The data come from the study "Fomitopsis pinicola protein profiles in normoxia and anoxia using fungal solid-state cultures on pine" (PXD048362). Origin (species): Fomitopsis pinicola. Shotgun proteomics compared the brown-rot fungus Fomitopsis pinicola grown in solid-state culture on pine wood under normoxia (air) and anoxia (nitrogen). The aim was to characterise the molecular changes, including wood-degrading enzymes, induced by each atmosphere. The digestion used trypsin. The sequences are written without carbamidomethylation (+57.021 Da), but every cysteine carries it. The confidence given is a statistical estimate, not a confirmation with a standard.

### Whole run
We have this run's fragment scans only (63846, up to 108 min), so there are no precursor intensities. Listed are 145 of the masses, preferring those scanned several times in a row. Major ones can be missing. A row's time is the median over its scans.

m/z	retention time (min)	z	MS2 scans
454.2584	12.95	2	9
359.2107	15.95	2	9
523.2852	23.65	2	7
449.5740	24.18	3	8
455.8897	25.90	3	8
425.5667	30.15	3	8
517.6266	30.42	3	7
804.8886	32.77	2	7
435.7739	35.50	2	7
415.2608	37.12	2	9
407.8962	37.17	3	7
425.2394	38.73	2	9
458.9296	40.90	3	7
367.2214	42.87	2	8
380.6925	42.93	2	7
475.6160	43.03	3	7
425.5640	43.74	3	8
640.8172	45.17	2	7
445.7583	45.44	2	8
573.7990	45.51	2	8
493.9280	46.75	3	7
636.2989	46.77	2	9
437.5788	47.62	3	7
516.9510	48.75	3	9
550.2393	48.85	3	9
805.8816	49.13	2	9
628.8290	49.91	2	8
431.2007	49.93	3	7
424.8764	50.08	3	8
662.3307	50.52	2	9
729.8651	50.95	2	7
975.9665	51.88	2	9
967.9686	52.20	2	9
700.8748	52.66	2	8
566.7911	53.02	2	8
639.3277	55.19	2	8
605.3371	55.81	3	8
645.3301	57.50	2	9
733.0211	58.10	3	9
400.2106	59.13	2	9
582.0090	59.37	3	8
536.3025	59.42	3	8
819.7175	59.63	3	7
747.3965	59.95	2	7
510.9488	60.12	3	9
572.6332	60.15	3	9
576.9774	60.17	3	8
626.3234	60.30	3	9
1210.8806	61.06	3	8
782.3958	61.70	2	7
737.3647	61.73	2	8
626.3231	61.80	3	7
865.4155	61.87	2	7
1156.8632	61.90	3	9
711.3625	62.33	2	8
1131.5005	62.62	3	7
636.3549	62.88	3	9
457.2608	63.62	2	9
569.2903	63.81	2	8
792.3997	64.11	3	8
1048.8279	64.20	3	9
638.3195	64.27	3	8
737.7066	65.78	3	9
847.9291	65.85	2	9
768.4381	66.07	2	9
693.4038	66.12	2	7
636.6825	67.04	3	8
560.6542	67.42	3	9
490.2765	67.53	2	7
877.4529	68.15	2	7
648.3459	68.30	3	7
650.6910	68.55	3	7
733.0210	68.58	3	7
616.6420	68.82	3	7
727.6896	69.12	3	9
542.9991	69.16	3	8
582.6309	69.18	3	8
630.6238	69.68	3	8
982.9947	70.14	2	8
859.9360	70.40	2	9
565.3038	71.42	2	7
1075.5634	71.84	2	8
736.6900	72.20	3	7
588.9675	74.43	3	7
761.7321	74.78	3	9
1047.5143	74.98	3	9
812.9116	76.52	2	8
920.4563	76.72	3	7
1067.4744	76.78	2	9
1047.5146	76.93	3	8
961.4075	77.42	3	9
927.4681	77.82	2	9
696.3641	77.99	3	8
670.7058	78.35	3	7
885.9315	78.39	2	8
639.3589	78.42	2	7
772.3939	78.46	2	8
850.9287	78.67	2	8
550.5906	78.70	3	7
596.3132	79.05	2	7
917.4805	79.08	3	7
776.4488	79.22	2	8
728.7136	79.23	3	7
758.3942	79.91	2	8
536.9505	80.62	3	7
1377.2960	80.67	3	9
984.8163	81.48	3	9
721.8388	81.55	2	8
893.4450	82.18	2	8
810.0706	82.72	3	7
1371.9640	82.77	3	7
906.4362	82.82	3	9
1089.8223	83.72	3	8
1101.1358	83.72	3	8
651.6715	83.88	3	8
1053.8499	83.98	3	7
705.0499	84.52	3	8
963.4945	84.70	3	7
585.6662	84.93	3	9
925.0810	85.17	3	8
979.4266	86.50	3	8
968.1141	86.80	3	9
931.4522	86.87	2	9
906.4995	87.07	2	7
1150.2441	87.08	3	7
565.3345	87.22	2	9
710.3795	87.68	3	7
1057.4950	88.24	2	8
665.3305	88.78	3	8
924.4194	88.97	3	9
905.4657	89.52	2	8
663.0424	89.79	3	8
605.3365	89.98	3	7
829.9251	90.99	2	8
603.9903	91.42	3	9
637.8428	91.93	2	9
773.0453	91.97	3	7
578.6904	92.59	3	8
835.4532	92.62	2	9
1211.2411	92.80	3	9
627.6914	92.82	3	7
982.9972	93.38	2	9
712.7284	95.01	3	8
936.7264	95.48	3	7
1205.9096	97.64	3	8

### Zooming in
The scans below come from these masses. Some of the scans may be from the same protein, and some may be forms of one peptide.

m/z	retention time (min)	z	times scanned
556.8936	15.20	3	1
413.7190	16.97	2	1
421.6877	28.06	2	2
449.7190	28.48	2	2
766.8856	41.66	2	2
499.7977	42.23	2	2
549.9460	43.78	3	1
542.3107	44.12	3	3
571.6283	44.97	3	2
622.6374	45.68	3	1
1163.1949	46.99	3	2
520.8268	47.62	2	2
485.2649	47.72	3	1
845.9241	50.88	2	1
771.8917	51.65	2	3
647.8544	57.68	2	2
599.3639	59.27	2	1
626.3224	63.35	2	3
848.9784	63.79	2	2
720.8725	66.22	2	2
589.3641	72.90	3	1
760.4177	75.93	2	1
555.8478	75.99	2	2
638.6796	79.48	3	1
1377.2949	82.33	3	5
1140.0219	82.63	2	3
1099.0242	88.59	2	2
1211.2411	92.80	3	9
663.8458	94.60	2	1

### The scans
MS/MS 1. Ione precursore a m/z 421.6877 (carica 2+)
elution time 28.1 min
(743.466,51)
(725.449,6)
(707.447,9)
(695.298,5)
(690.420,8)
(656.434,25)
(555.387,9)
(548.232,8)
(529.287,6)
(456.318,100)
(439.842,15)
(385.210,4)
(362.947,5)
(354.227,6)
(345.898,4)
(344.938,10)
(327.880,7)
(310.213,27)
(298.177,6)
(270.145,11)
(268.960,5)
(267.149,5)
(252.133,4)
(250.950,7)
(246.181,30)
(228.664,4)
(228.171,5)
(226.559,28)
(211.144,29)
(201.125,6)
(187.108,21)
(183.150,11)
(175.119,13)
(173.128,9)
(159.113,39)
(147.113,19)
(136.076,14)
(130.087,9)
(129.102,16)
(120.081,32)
Peptide matches: unknown

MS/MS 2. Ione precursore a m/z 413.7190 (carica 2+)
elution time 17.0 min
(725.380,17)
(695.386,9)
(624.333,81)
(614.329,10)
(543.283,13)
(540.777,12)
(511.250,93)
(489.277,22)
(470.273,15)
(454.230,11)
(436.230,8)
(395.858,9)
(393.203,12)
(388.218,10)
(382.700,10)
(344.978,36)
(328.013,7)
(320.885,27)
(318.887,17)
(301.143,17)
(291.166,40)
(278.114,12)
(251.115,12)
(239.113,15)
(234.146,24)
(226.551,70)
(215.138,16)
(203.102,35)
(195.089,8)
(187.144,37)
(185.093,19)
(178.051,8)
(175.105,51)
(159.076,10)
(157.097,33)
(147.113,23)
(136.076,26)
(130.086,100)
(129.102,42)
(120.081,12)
Peptide matches:
1) TTIGYGSK (99%)
Fragment matches:
- y1-H2O, 129.102
- y1-NH3, 130.086
- Y immonium, 136.076
- y1, 147.113
- a2, 175.105
- b2-H2O, 185.093
- internal TI-CO, 187.144
- b2, 203.102
- internal TI, 215.138
- y2, 234.146
- internal GYG, 278.114
- y3, 291.166
- y4, 454.230
- y5, 511.250
- y6, 624.333
- y7, 725.380

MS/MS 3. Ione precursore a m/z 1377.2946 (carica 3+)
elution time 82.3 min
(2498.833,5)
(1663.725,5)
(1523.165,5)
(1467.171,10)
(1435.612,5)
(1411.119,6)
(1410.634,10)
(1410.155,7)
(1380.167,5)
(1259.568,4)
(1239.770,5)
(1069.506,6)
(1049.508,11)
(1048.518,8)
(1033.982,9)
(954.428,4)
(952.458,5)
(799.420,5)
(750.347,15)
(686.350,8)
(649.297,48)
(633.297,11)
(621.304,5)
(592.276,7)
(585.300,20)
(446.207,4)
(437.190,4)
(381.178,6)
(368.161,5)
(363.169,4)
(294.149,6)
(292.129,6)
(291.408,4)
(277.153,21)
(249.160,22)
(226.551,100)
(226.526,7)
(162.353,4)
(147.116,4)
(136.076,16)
Peptide matches:
1) LYFGSATDN[Deamidated]PELTDTTYTSYLNNSQHFGQLTPGNSM[Oxidation]K (25%)
2) LYFGSATDNPELTDTTYTSYLNNSQHFGQLTPGNSM[Oxidation]K selected as M+1 (15%)
3) LYFGSATDNPELTDTTYTSYLN[Deamidated]NSQHFGQLTPGNSM[Oxidation]K (10%)
4) LYFGSATDNPELTDTTYTSYLNN[Deamidated]SQHFGQLTPGNSM[Oxidation]K (10%)
A deamidated peptide is hard to tell from a heavier isotope of the unmodified one.
Fragment matches (first sequence):
- Y immonium, 136.076
- a2, 249.160
- b2, 277.153
- internal FGS, 292.129
- y2, 294.149
- y3-H2O, 363.169
- internal YFG, 368.161
- y3, 381.178
- y6-CH4SO, 585.300
- b6-H2O, 621.304
- y6, 649.297
- y7, 750.347
- y10, 1048.518
- b13, 1410.634
- y25²⁺, 1411.119

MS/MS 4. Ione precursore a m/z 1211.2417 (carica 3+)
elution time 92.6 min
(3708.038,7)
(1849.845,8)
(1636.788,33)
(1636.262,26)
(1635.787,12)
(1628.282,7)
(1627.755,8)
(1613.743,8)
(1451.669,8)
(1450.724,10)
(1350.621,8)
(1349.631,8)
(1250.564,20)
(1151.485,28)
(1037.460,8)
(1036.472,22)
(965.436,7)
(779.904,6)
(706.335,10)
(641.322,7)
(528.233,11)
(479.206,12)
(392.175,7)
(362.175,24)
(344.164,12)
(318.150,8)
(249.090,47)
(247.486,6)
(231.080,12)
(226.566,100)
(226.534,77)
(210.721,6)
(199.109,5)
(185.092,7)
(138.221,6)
Peptide matches:
1) M[Oxidation]TLPETDALLEQQKQDFYNVVDACLQVSACK selected as M+1 (55%)
Fragment matches:
- y8, 965.436
- y9, 1036.472
- y11, 1250.564
- y12, 1349.631

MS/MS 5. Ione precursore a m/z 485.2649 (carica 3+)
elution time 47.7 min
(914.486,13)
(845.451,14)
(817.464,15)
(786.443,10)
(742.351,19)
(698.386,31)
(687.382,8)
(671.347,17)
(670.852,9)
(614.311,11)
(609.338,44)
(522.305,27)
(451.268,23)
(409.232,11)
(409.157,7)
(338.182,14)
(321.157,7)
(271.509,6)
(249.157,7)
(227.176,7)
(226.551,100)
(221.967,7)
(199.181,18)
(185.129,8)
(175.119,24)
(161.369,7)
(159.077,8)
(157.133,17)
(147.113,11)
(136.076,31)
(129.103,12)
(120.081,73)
Peptide matches:
1) IIREEGFSALYR (99%)
Fragment matches:
- F immonium, 120.081
- Y immonium, 136.076
- internal AL-CO, 157.133
- internal SA, 159.077
- y1, 175.119
- internal AL, 185.129
- a2, 199.181
- b2, 227.176
- y2-NH3, 321.157
- y2, 338.182
- y3, 451.268
- y4, 522.305
- y5, 609.338
- y10²⁺, 614.311
- y11²⁺, 670.852
- b6, 698.386
- a7, 817.464
- b7, 845.451

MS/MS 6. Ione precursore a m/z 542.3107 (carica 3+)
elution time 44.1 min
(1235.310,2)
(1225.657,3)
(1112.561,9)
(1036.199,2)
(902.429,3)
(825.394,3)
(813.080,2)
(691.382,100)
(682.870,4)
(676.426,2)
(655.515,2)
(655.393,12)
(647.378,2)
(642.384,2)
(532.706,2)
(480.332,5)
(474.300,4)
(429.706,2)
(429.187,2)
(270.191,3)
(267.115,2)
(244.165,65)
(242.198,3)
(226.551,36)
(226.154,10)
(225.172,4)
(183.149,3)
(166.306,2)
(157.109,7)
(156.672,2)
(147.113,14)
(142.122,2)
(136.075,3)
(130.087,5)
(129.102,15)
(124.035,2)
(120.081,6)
Peptide matches:
1) RIPIPVRDFTADPK (90%)
Fragment matches:
- F immonium, 120.081
- y1-H2O, 129.102
- y1-NH3, 130.087
- y1, 147.113
- y2-H2O, 226.154
- a2, 242.198
- y2, 244.165
- b2, 270.191
- b8²⁺, 474.300
- b4, 480.332
- b12-NH3²⁺, 682.870
- b12²⁺, 691.382

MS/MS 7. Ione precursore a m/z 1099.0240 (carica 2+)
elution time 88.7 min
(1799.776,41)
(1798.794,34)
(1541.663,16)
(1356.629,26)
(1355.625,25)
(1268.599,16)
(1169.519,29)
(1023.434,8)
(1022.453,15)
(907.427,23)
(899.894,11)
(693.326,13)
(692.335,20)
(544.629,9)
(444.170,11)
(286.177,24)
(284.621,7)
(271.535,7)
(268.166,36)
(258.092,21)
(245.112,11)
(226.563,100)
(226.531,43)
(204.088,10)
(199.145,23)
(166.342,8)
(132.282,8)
Peptide matches:
1) VVSLPCWSVFDSQPQEYR (99%)
Fragment matches:
- b2, 199.145
- internal PC, 258.092
- b3-H2O, 268.166
- b3, 286.177
- internal PCW, 444.170
- y5, 692.335
- y14²⁺, 899.894
- y7, 907.427
- y8, 1022.453
- y9, 1169.519
- y10, 1268.599
- y11, 1355.625
- y11 13C, 1356.629
- y14, 1798.794

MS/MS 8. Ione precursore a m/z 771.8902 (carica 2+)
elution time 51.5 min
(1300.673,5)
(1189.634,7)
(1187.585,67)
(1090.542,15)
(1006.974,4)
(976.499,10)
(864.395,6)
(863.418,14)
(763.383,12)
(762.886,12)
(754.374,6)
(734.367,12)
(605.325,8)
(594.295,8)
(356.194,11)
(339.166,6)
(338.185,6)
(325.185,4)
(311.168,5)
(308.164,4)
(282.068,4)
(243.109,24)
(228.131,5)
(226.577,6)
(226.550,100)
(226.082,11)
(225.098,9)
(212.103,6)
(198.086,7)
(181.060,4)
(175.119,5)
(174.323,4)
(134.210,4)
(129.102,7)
Peptide matches:
1) QNLPNLEESTIER (99%)
Fragment matches:
- y1, 175.119
- internal PN, 212.103
- b2-H2O, 225.098
- b2-NH3, 226.082
- b2, 243.109
- internal NLP, 325.185
- b3-H2O, 338.185
- b3-NH3, 339.166
- b3, 356.194
- y10²⁺, 594.295
- y5, 605.325
- y6, 734.367
- precursor-H2O²⁺, 762.886
- precursor-NH3²⁺, 763.383
- y7, 863.418
- y8, 976.499
- y9, 1090.542
- y10, 1187.585
- y11, 1300.673

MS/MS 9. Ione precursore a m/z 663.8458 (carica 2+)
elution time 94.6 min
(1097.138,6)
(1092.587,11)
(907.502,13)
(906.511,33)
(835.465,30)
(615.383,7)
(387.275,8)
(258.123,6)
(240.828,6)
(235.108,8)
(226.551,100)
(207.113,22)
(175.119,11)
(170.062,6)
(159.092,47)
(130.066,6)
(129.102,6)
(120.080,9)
Peptide matches:
1) SFWAGYLDVLR (99%)
Fragment matches:
- F immonium, 120.080
- W immonium, 159.092
- y1, 175.119
- a2, 207.113
- b2, 235.108
- internal WA, 258.123
- y3, 387.275
- y5, 615.383
- y7, 835.465
- y8, 906.511
- y9, 1092.587

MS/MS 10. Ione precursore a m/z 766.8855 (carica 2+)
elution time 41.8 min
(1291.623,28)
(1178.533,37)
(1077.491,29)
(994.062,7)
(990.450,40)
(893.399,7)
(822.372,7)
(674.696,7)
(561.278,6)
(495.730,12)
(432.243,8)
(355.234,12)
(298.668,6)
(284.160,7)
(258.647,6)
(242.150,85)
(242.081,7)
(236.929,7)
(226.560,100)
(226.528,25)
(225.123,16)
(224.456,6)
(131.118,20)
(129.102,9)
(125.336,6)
Peptide matches:
1) IQLTSPACTEVGEK (99%)
Fragment matches:
- y1-H2O, 129.102
- b2-NH3, 225.123
- b2, 242.150
- b3, 355.234
- y4, 432.243
- y9²⁺, 495.730
- y5, 561.278
- y7, 822.372
- y8, 893.399
- y9, 990.450
- y10, 1077.491
- y11, 1178.533
- y12, 1291.623

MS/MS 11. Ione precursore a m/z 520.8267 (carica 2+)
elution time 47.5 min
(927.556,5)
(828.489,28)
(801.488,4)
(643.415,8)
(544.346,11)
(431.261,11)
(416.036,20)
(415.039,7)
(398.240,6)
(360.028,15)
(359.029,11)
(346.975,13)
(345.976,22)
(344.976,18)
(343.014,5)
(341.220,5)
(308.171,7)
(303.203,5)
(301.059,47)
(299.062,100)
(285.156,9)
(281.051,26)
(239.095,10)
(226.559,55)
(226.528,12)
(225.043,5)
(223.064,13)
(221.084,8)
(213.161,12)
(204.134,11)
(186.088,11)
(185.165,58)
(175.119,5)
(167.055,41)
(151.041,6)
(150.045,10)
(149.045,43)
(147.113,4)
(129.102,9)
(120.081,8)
Peptide matches:
1) LVGQVLGAVGK (99%)
Fragment matches:
- y1-H2O, 129.102
- y1, 147.113
- a2, 185.165
- y2, 204.134
- b2, 213.161
- internal VGQ, 285.156
- y3, 303.203
- internal QVL, 341.220
- b4, 398.240
- y5, 431.261
- y6, 544.346
- y7, 643.415
- y9, 828.489
- y10, 927.556

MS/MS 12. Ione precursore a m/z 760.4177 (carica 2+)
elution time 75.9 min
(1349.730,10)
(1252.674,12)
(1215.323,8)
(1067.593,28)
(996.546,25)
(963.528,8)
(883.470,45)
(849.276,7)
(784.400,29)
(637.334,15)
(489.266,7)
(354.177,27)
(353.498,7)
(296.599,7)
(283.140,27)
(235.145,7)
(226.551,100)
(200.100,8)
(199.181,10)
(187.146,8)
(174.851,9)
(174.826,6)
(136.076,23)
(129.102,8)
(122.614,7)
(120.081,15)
Peptide matches:
1) VAPGQAIVFAVYER (99%)
Fragment matches:
- F immonium, 120.081
- Y immonium, 136.076
- internal PGQ, 283.140
- internal APGQ, 354.177
- y5, 637.334
- y6, 784.400
- y7, 883.470
- y8, 996.546
- y9, 1067.593
- y11, 1252.674
- y12, 1349.730

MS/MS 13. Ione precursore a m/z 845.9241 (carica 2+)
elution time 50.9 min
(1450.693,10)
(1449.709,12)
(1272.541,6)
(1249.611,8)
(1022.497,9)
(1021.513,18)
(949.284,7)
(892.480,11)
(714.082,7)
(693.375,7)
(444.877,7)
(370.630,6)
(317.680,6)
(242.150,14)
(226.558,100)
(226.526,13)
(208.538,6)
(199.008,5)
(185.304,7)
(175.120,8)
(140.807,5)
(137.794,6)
Peptide matches:
1) IQEAEVEAQATAFQR (90%)
Fragment matches:
- y1, 175.120
- b2, 242.150
- y6, 693.375
- y8, 892.480
- y9, 1021.513
- y11, 1249.611
- y13, 1449.709

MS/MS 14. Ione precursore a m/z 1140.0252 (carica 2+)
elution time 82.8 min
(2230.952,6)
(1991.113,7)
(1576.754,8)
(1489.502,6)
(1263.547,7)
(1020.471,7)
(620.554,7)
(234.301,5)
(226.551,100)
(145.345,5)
Peptide matches:
1) GQPYAWDVVNEPLNDN[Deamidated]GSFR (45%)
2) GQPYAWDVVNEPLN[Deamidated]DNGSFR (10%)
The peaks do not settle the modification site.
Fragment matches (first sequence):
- y9, 1020.471
- y11, 1263.547
- y14, 1576.754

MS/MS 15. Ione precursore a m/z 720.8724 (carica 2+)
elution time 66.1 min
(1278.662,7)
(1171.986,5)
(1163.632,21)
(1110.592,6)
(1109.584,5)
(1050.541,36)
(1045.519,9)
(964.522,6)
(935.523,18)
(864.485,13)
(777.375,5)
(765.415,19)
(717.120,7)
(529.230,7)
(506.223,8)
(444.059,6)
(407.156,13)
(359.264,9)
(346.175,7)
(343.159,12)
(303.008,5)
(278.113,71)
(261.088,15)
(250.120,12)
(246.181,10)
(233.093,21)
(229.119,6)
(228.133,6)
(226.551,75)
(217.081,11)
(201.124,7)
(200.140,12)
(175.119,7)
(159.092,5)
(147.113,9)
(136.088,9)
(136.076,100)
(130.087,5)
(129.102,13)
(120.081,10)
Peptide matches:
1) YNIDAVNEYIVK (99%)
Fragment matches:
- y1-H2O, 129.102
- y1-NH3, 130.087
- Y immonium, 136.076
- y1, 147.113
- internal NI-CO, 200.140
- internal ID-CO, 201.124
- internal NI, 228.133
- internal ID, 229.119
- y2, 246.181
- a2, 250.120
- b2-NH3, 261.088
- b2, 278.113
- internal NID, 343.159
- y3, 359.264
- internal NEY, 407.156
- b4, 506.223
- y6, 765.415
- y7, 864.485
- y8, 935.523
- y9, 1050.541
- y10, 1163.632

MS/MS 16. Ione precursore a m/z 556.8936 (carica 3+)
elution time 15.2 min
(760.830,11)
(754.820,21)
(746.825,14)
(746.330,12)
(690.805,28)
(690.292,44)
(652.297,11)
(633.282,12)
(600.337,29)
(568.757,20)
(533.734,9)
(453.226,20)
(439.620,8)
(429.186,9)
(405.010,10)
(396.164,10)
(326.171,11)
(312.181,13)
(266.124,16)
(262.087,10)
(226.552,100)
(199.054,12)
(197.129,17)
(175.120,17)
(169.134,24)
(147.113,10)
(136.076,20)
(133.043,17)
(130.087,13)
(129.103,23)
Peptide matches:
1) CENEACPRPGCYR (99%)
Fragment matches:
- a1, 133.043
- Y immonium, 136.076
- y1, 175.120
- a2, 262.087
- y7²⁺, 453.226
- y9²⁺, 568.757
- y10²⁺, 633.282
- y5, 652.297
- y11²⁺, 690.292
- y12²⁺, 754.820

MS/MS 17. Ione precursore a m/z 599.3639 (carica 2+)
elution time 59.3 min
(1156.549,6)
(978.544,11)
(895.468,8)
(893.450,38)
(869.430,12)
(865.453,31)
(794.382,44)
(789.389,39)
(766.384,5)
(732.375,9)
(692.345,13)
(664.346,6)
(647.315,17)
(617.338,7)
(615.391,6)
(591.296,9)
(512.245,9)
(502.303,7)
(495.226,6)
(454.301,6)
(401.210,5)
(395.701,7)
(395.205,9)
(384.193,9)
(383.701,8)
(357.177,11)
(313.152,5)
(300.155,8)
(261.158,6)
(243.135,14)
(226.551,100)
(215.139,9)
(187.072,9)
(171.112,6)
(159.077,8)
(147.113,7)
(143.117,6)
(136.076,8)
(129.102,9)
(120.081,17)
Peptide matches:
1) LENIIILQNK (90%)
Fragment matches:
- y1-H2O, 129.102
- y1, 147.113
- a2, 215.139
- b2, 243.135
- y2, 261.158
- b3, 357.177
- y4, 502.303
- y5, 615.391

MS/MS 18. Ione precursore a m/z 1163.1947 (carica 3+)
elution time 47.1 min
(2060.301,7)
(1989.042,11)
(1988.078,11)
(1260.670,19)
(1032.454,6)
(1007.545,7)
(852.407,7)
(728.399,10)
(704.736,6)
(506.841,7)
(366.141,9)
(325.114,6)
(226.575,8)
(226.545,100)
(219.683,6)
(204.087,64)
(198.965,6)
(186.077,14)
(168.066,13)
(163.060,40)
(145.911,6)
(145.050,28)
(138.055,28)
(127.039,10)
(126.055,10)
Peptide matches: not identified

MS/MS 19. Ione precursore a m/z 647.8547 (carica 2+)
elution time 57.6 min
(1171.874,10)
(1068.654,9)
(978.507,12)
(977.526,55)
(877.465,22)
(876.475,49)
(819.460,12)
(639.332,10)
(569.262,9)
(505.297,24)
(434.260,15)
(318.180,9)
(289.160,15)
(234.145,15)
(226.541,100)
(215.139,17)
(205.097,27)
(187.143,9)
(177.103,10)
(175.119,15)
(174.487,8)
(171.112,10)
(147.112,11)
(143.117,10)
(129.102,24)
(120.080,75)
Peptide matches:
1) FGLTGSNIASISK (99%)
Fragment matches:
- F immonium, 120.080
- y1-H2O, 129.102
- internal GL-CO, 143.117
- y1, 147.112
- internal GL, 171.112
- a2, 177.103
- internal LT-CO, 187.143
- b2, 205.097
- internal LT, 215.139
- y2, 234.145
- b3, 318.180
- y4, 434.260
- y5, 505.297
- precursor-NH3²⁺, 639.332
- y8, 819.460
- y9, 876.475
- y10, 977.526

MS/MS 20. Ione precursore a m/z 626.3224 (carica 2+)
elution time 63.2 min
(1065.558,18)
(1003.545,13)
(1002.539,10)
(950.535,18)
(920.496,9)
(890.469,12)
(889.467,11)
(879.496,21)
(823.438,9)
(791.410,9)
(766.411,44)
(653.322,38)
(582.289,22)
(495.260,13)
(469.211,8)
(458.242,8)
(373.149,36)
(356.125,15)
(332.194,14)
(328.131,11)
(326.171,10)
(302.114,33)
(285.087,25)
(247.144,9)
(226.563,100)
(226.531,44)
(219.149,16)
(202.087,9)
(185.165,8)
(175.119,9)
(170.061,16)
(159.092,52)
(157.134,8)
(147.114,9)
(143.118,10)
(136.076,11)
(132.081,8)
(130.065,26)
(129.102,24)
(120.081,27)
Peptide matches:
1) WDALLASYGQK (99%)
Fragment matches:
- y1-H2O, 129.102
- Y immonium, 136.076
- y1, 147.114
- W immonium, 159.092
- b2, 302.114
- y3, 332.194
- b3, 373.149
- y4, 495.260
- y5, 582.289
- y6, 653.322
- y7, 766.411
- y8, 879.496
- y9, 950.535
- y10, 1065.558

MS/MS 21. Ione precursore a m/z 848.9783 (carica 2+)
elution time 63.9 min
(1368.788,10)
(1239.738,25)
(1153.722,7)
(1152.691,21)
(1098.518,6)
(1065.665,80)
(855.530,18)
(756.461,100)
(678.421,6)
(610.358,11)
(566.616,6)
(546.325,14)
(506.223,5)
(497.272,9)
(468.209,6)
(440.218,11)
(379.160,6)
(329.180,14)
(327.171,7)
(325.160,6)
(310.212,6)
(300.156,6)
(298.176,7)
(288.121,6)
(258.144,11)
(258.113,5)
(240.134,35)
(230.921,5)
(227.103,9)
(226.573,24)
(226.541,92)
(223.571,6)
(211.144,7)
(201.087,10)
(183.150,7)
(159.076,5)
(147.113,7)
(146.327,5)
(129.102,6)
Peptide matches:
1) GTVAESSPIVPISAQLK (99%)
Fragment matches:
- y1-H2O, 129.102
- y1, 147.113
- b2, 159.076
- internal PI-CO, 183.150
- internal AE, 201.087
- internal PI, 211.144
- b3-H2O, 240.134
- b3, 258.144
- internal AES, 288.121
- internal SPI, 298.176
- internal VAE, 300.156
- internal PIV, 310.212
- b4, 329.180
- b5-H2O, 440.218
- internal PISAQ, 497.272
- y5, 546.325
- internal PISAQL, 610.358
- y7, 756.461
- y8, 855.530
- y10, 1065.665
- y11, 1152.691
- y12, 1239.738
- y13, 1368.788

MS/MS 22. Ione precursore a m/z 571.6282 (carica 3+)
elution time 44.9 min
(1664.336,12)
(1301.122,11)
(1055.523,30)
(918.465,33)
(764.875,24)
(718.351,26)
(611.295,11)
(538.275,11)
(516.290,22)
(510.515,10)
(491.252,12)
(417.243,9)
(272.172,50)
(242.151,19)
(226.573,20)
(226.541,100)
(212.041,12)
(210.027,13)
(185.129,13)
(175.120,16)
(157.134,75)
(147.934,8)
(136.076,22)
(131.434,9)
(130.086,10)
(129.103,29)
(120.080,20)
Peptide matches:
1) ALGPTFAHSLSDGGVQR (90%)
Fragment matches:
- F immonium, 120.080
- a2, 157.134
- y1, 175.120
- b2, 185.129
- b3, 242.151
- y14³⁺, 491.252
- y5, 516.290
- y7, 718.351
- y15²⁺, 764.875
- y9, 918.465
- y10, 1055.523

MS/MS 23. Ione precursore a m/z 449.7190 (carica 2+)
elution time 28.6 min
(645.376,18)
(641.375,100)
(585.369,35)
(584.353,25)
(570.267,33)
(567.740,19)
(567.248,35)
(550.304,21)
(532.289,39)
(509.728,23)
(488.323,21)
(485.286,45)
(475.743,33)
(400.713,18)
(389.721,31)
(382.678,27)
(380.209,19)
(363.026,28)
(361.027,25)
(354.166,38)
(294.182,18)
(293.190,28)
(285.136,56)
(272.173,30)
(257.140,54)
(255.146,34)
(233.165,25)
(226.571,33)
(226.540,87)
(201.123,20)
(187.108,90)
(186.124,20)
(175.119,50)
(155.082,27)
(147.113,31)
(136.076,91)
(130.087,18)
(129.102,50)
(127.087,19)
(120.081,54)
Peptide matches: not identified

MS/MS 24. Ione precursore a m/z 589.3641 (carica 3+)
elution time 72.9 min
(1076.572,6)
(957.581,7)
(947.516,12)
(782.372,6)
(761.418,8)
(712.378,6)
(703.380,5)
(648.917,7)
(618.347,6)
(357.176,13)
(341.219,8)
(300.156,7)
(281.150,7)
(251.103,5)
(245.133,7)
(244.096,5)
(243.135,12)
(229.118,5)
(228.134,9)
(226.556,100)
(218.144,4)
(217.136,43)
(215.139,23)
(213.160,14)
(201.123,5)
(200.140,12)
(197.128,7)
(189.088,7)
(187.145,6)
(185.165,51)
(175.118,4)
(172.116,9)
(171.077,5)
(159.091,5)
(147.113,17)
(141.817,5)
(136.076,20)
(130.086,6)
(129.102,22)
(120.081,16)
Against scan 17, the neutral mass is about 568.36 Da heavier. The peaks in common include that scan's b2, b3 and y1.
Peptide matches:
1) LENIIILQNKVDLIK (90%)
Fragment matches:
- y1-H2O, 129.102
- y1-NH3, 130.086
- y1, 147.113
- y3²⁺, 187.145
- a2, 215.139
- b2, 243.135
- b3, 357.176
- y11²⁺, 648.917
- y8, 957.581

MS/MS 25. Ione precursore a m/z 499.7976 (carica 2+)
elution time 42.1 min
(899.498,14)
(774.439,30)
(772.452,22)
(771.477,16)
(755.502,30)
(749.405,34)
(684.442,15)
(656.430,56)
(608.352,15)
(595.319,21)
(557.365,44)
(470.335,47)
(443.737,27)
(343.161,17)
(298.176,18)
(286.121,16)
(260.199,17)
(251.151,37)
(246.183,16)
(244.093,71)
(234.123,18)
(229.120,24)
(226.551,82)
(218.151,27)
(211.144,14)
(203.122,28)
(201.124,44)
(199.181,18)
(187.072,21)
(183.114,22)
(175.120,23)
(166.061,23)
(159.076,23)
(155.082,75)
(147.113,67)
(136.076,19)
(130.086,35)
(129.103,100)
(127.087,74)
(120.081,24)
Peptide matches:
1) GGEVVSPLIK (99%)
Fragment matches:
- y1-H2O, 129.103
- y1-NH3, 130.086
- y1, 147.113
- b3, 244.093
- y2, 260.199
- internal SPL, 298.176
- b4, 343.161
- y4, 470.335
- y5, 557.365
- y6, 656.430
- y7, 755.502

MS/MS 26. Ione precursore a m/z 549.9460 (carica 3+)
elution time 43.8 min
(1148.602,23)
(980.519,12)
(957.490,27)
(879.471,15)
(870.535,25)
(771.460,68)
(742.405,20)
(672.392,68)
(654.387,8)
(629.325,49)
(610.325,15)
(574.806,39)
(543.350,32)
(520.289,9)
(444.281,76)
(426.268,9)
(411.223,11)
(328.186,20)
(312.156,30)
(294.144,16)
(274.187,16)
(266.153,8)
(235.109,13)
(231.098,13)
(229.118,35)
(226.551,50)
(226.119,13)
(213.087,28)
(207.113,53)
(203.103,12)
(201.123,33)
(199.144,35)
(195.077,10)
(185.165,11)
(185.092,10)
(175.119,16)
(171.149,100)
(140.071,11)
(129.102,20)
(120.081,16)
Peptide matches:
1) SFDVNKPGAEVDELK (60%)
Fragment matches:
- F immonium, 120.081
- y1-H2O, 129.102
- a2, 207.113
- b2, 235.109
- y9, 957.490
Probably mixed in: VVEVAPATHLPEEVR/3 at m/z 549.30, with y1 175.119, b2 199.144, y2 274.187, b3 328.186, y5 629.325, y6 742.405, y7 879.471, y8 980.519, y10 1148.602

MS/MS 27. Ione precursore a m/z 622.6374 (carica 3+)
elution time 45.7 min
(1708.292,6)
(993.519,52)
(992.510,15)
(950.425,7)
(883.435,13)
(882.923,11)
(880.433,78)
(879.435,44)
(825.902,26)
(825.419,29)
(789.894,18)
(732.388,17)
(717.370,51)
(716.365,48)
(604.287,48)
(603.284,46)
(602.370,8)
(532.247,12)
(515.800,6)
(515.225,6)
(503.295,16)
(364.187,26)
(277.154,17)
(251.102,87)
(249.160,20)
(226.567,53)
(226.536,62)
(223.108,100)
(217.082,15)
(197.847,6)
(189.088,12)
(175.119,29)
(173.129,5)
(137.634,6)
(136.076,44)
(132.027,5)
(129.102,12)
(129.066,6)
Peptide matches:
1) TDADANDREIYVAGLSR (90%)
Fragment matches:
- Y immonium, 136.076
- y1, 175.119
- a2, 189.088
- b2, 217.082
- y5, 503.295
- y6, 602.370
- y13²⁺, 732.388
- y14²⁺, 789.894
- y15²⁺, 825.419
- y16²⁺, 882.923
Probably mixed in: SYLYLANQDR/2 at m/z 621.81, with b2 251.102, b3 364.187, y4 532.247, y5 603.284, y6 716.365, y7 879.435

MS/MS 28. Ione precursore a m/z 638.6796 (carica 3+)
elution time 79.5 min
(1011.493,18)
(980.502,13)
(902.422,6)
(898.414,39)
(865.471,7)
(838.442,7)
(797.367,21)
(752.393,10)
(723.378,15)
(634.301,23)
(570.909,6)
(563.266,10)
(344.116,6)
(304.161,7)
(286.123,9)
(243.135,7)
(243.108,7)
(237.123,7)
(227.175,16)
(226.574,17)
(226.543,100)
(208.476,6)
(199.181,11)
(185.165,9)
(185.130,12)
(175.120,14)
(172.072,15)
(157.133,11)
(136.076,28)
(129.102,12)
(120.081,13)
Peptide matches: no peptide assigned

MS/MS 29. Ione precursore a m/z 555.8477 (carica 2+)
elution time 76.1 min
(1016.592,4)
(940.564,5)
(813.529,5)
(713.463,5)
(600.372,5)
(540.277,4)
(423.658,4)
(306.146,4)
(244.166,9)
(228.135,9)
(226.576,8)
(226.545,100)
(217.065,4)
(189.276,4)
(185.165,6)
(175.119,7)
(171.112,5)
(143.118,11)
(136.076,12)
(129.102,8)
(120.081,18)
Peptide matches:
1) GLGAVLSGIVPK (90%)
Fragment matches:
- y1-H2O, 129.102
- a2, 143.118
- b2, 171.112
- b3, 228.135
- y2, 244.166
- y6, 600.372
- y7, 713.463
- y10, 940.564

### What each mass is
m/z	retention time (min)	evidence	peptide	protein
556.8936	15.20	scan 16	CENEACPRPGCYR	Eukaryotic translation initiation factor 2 subunit gamma (S8FKM2)
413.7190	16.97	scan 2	TTIGYGSK	Transketolase (S8EL82)
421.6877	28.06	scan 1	unassigned	-
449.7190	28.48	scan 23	unassigned	-
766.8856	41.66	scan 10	IQLTSPACTEVGEK	Eukaryotic translation initiation factor 2 subunit gamma (S8FKM2)
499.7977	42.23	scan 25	GGEVVSPLIK	Transketolase (S8EL82)
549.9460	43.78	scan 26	SFDVNKPGAEVDELK (uncertain)	Eukaryotic translation initiation factor 2 subunit gamma (S8FKM2), if the peptide is right
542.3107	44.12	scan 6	RIPIPVRDFTADPK	Eukaryotic translation initiation factor 2 subunit gamma (S8FKM2)
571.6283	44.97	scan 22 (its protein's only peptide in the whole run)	ALGPTFAHSLSDGGVQR	Anthranilate phosphoribosyltransferase (A0A165QJE2) (rests on one peptide)
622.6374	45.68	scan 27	TDADANDREIYVAGLSR	U4/U6 snRNA-associated-splicing factor PRP24 (S8E4X2)
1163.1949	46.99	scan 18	unassigned	-
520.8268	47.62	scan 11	LVGQVLGAVGK	Eukaryotic translation initiation factor 2 subunit gamma (S8FKM2)
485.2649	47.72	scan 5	IIREEGFSALYR	Mitochondrial carrier (S8ECT7)
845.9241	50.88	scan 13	IQEAEVEAQATAFQR	U4/U6 snRNA-associated-splicing factor PRP24 (S8E4X2)
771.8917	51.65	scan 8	QNLPNLEESTIER	Transketolase (S8EL82)
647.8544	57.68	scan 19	FGLTGSNIASISK	Transketolase (S8EL82)
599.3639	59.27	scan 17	LENIIILQNK	Eukaryotic translation initiation factor 2 subunit gamma (S8FKM2)
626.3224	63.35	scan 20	WDALLASYGQK	Transketolase (S8EL82)
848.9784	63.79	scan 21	GTVAESSPIVPISAQLK	Eukaryotic translation initiation factor 2 subunit gamma (S8FKM2)
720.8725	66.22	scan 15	YNIDAVNEYIVK	Eukaryotic translation initiation factor 2 subunit gamma (S8FKM2)
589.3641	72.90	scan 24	LENIIILQNKVDLIK	Eukaryotic translation initiation factor 2 subunit gamma (S8FKM2)
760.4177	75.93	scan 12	VAPGQAIVFAVYER	Mitochondrial carrier (S8ECT7)
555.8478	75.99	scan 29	GLGAVLSGIVPK	Mitochondrial carrier (S8ECT7)
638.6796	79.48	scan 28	unassigned	-
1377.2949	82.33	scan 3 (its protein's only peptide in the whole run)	LYFGSATDN[Deamidated]PELTDTTYTSYLNNSQHFGQLTPGNSM[Oxidation]K (only a guess)	Beta-xylanase (A0A165PJZ2), if the peptide is right (rests on one peptide)
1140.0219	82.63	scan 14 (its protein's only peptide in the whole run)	GQPYAWDVVNEPLNDN[Deamidated]GSFR (only a guess)	Beta-xylanase (A0A165PJZ2), if the peptide is right (rests on one peptide)
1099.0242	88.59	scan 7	VVSLPCWSVFDSQPQEYR	Transketolase (S8EL82)
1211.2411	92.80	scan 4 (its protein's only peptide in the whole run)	M[Oxidation]TLPETDALLEQQKQDFYNVVDACLQVSACK selected as M+1 (uncertain)	Beta-xylanase (A0A165PJZ2), if the peptide is right (rests on one peptide)
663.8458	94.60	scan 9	SFWAGYLDVLR	U4/U6 snRNA-associated-splicing factor PRP24 (S8E4X2)

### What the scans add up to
- Scans 2, 7, 8, 19, 20 and 25: 6 peptides of Transketolase (FOMPIDRAFT_1056926, S8EL82, Fomitopsis schrenkii). These scans cover residues 252-259, 315-325, 531-543, 587-604, 651-663 and 673-682 of its 684 residues.
- Scans 5, 12 and 29: 3 peptides of Mitochondrial carrier (FOMPIDRAFT_1059226, S8ECT7, Fomitopsis schrenkii). These scans cover residues 75-86, 166-177 and 286-299 of its 318 residues.
- Scans 6, 10, 11, 15, 16, 17, 21 and 24: 8 peptides of Eukaryotic translation initiation factor 2 subunit gamma (FOMPIDRAFT_1148110, S8FKM2, Fomitopsis schrenkii). These scans cover residues 99-111, 190-204, 221-263, 361-371 and 434-447 of its 475 residues. Scan 26 may belong here too.
- Scans 9, 13 and 27: 3 peptides of U4/U6 snRNA-associated-splicing factor PRP24 (FOMPIDRAFT_1024621, S8E4X2, Fomitopsis schrenkii). These scans cover residues 299-324 and 776-792 of its 1029 residues.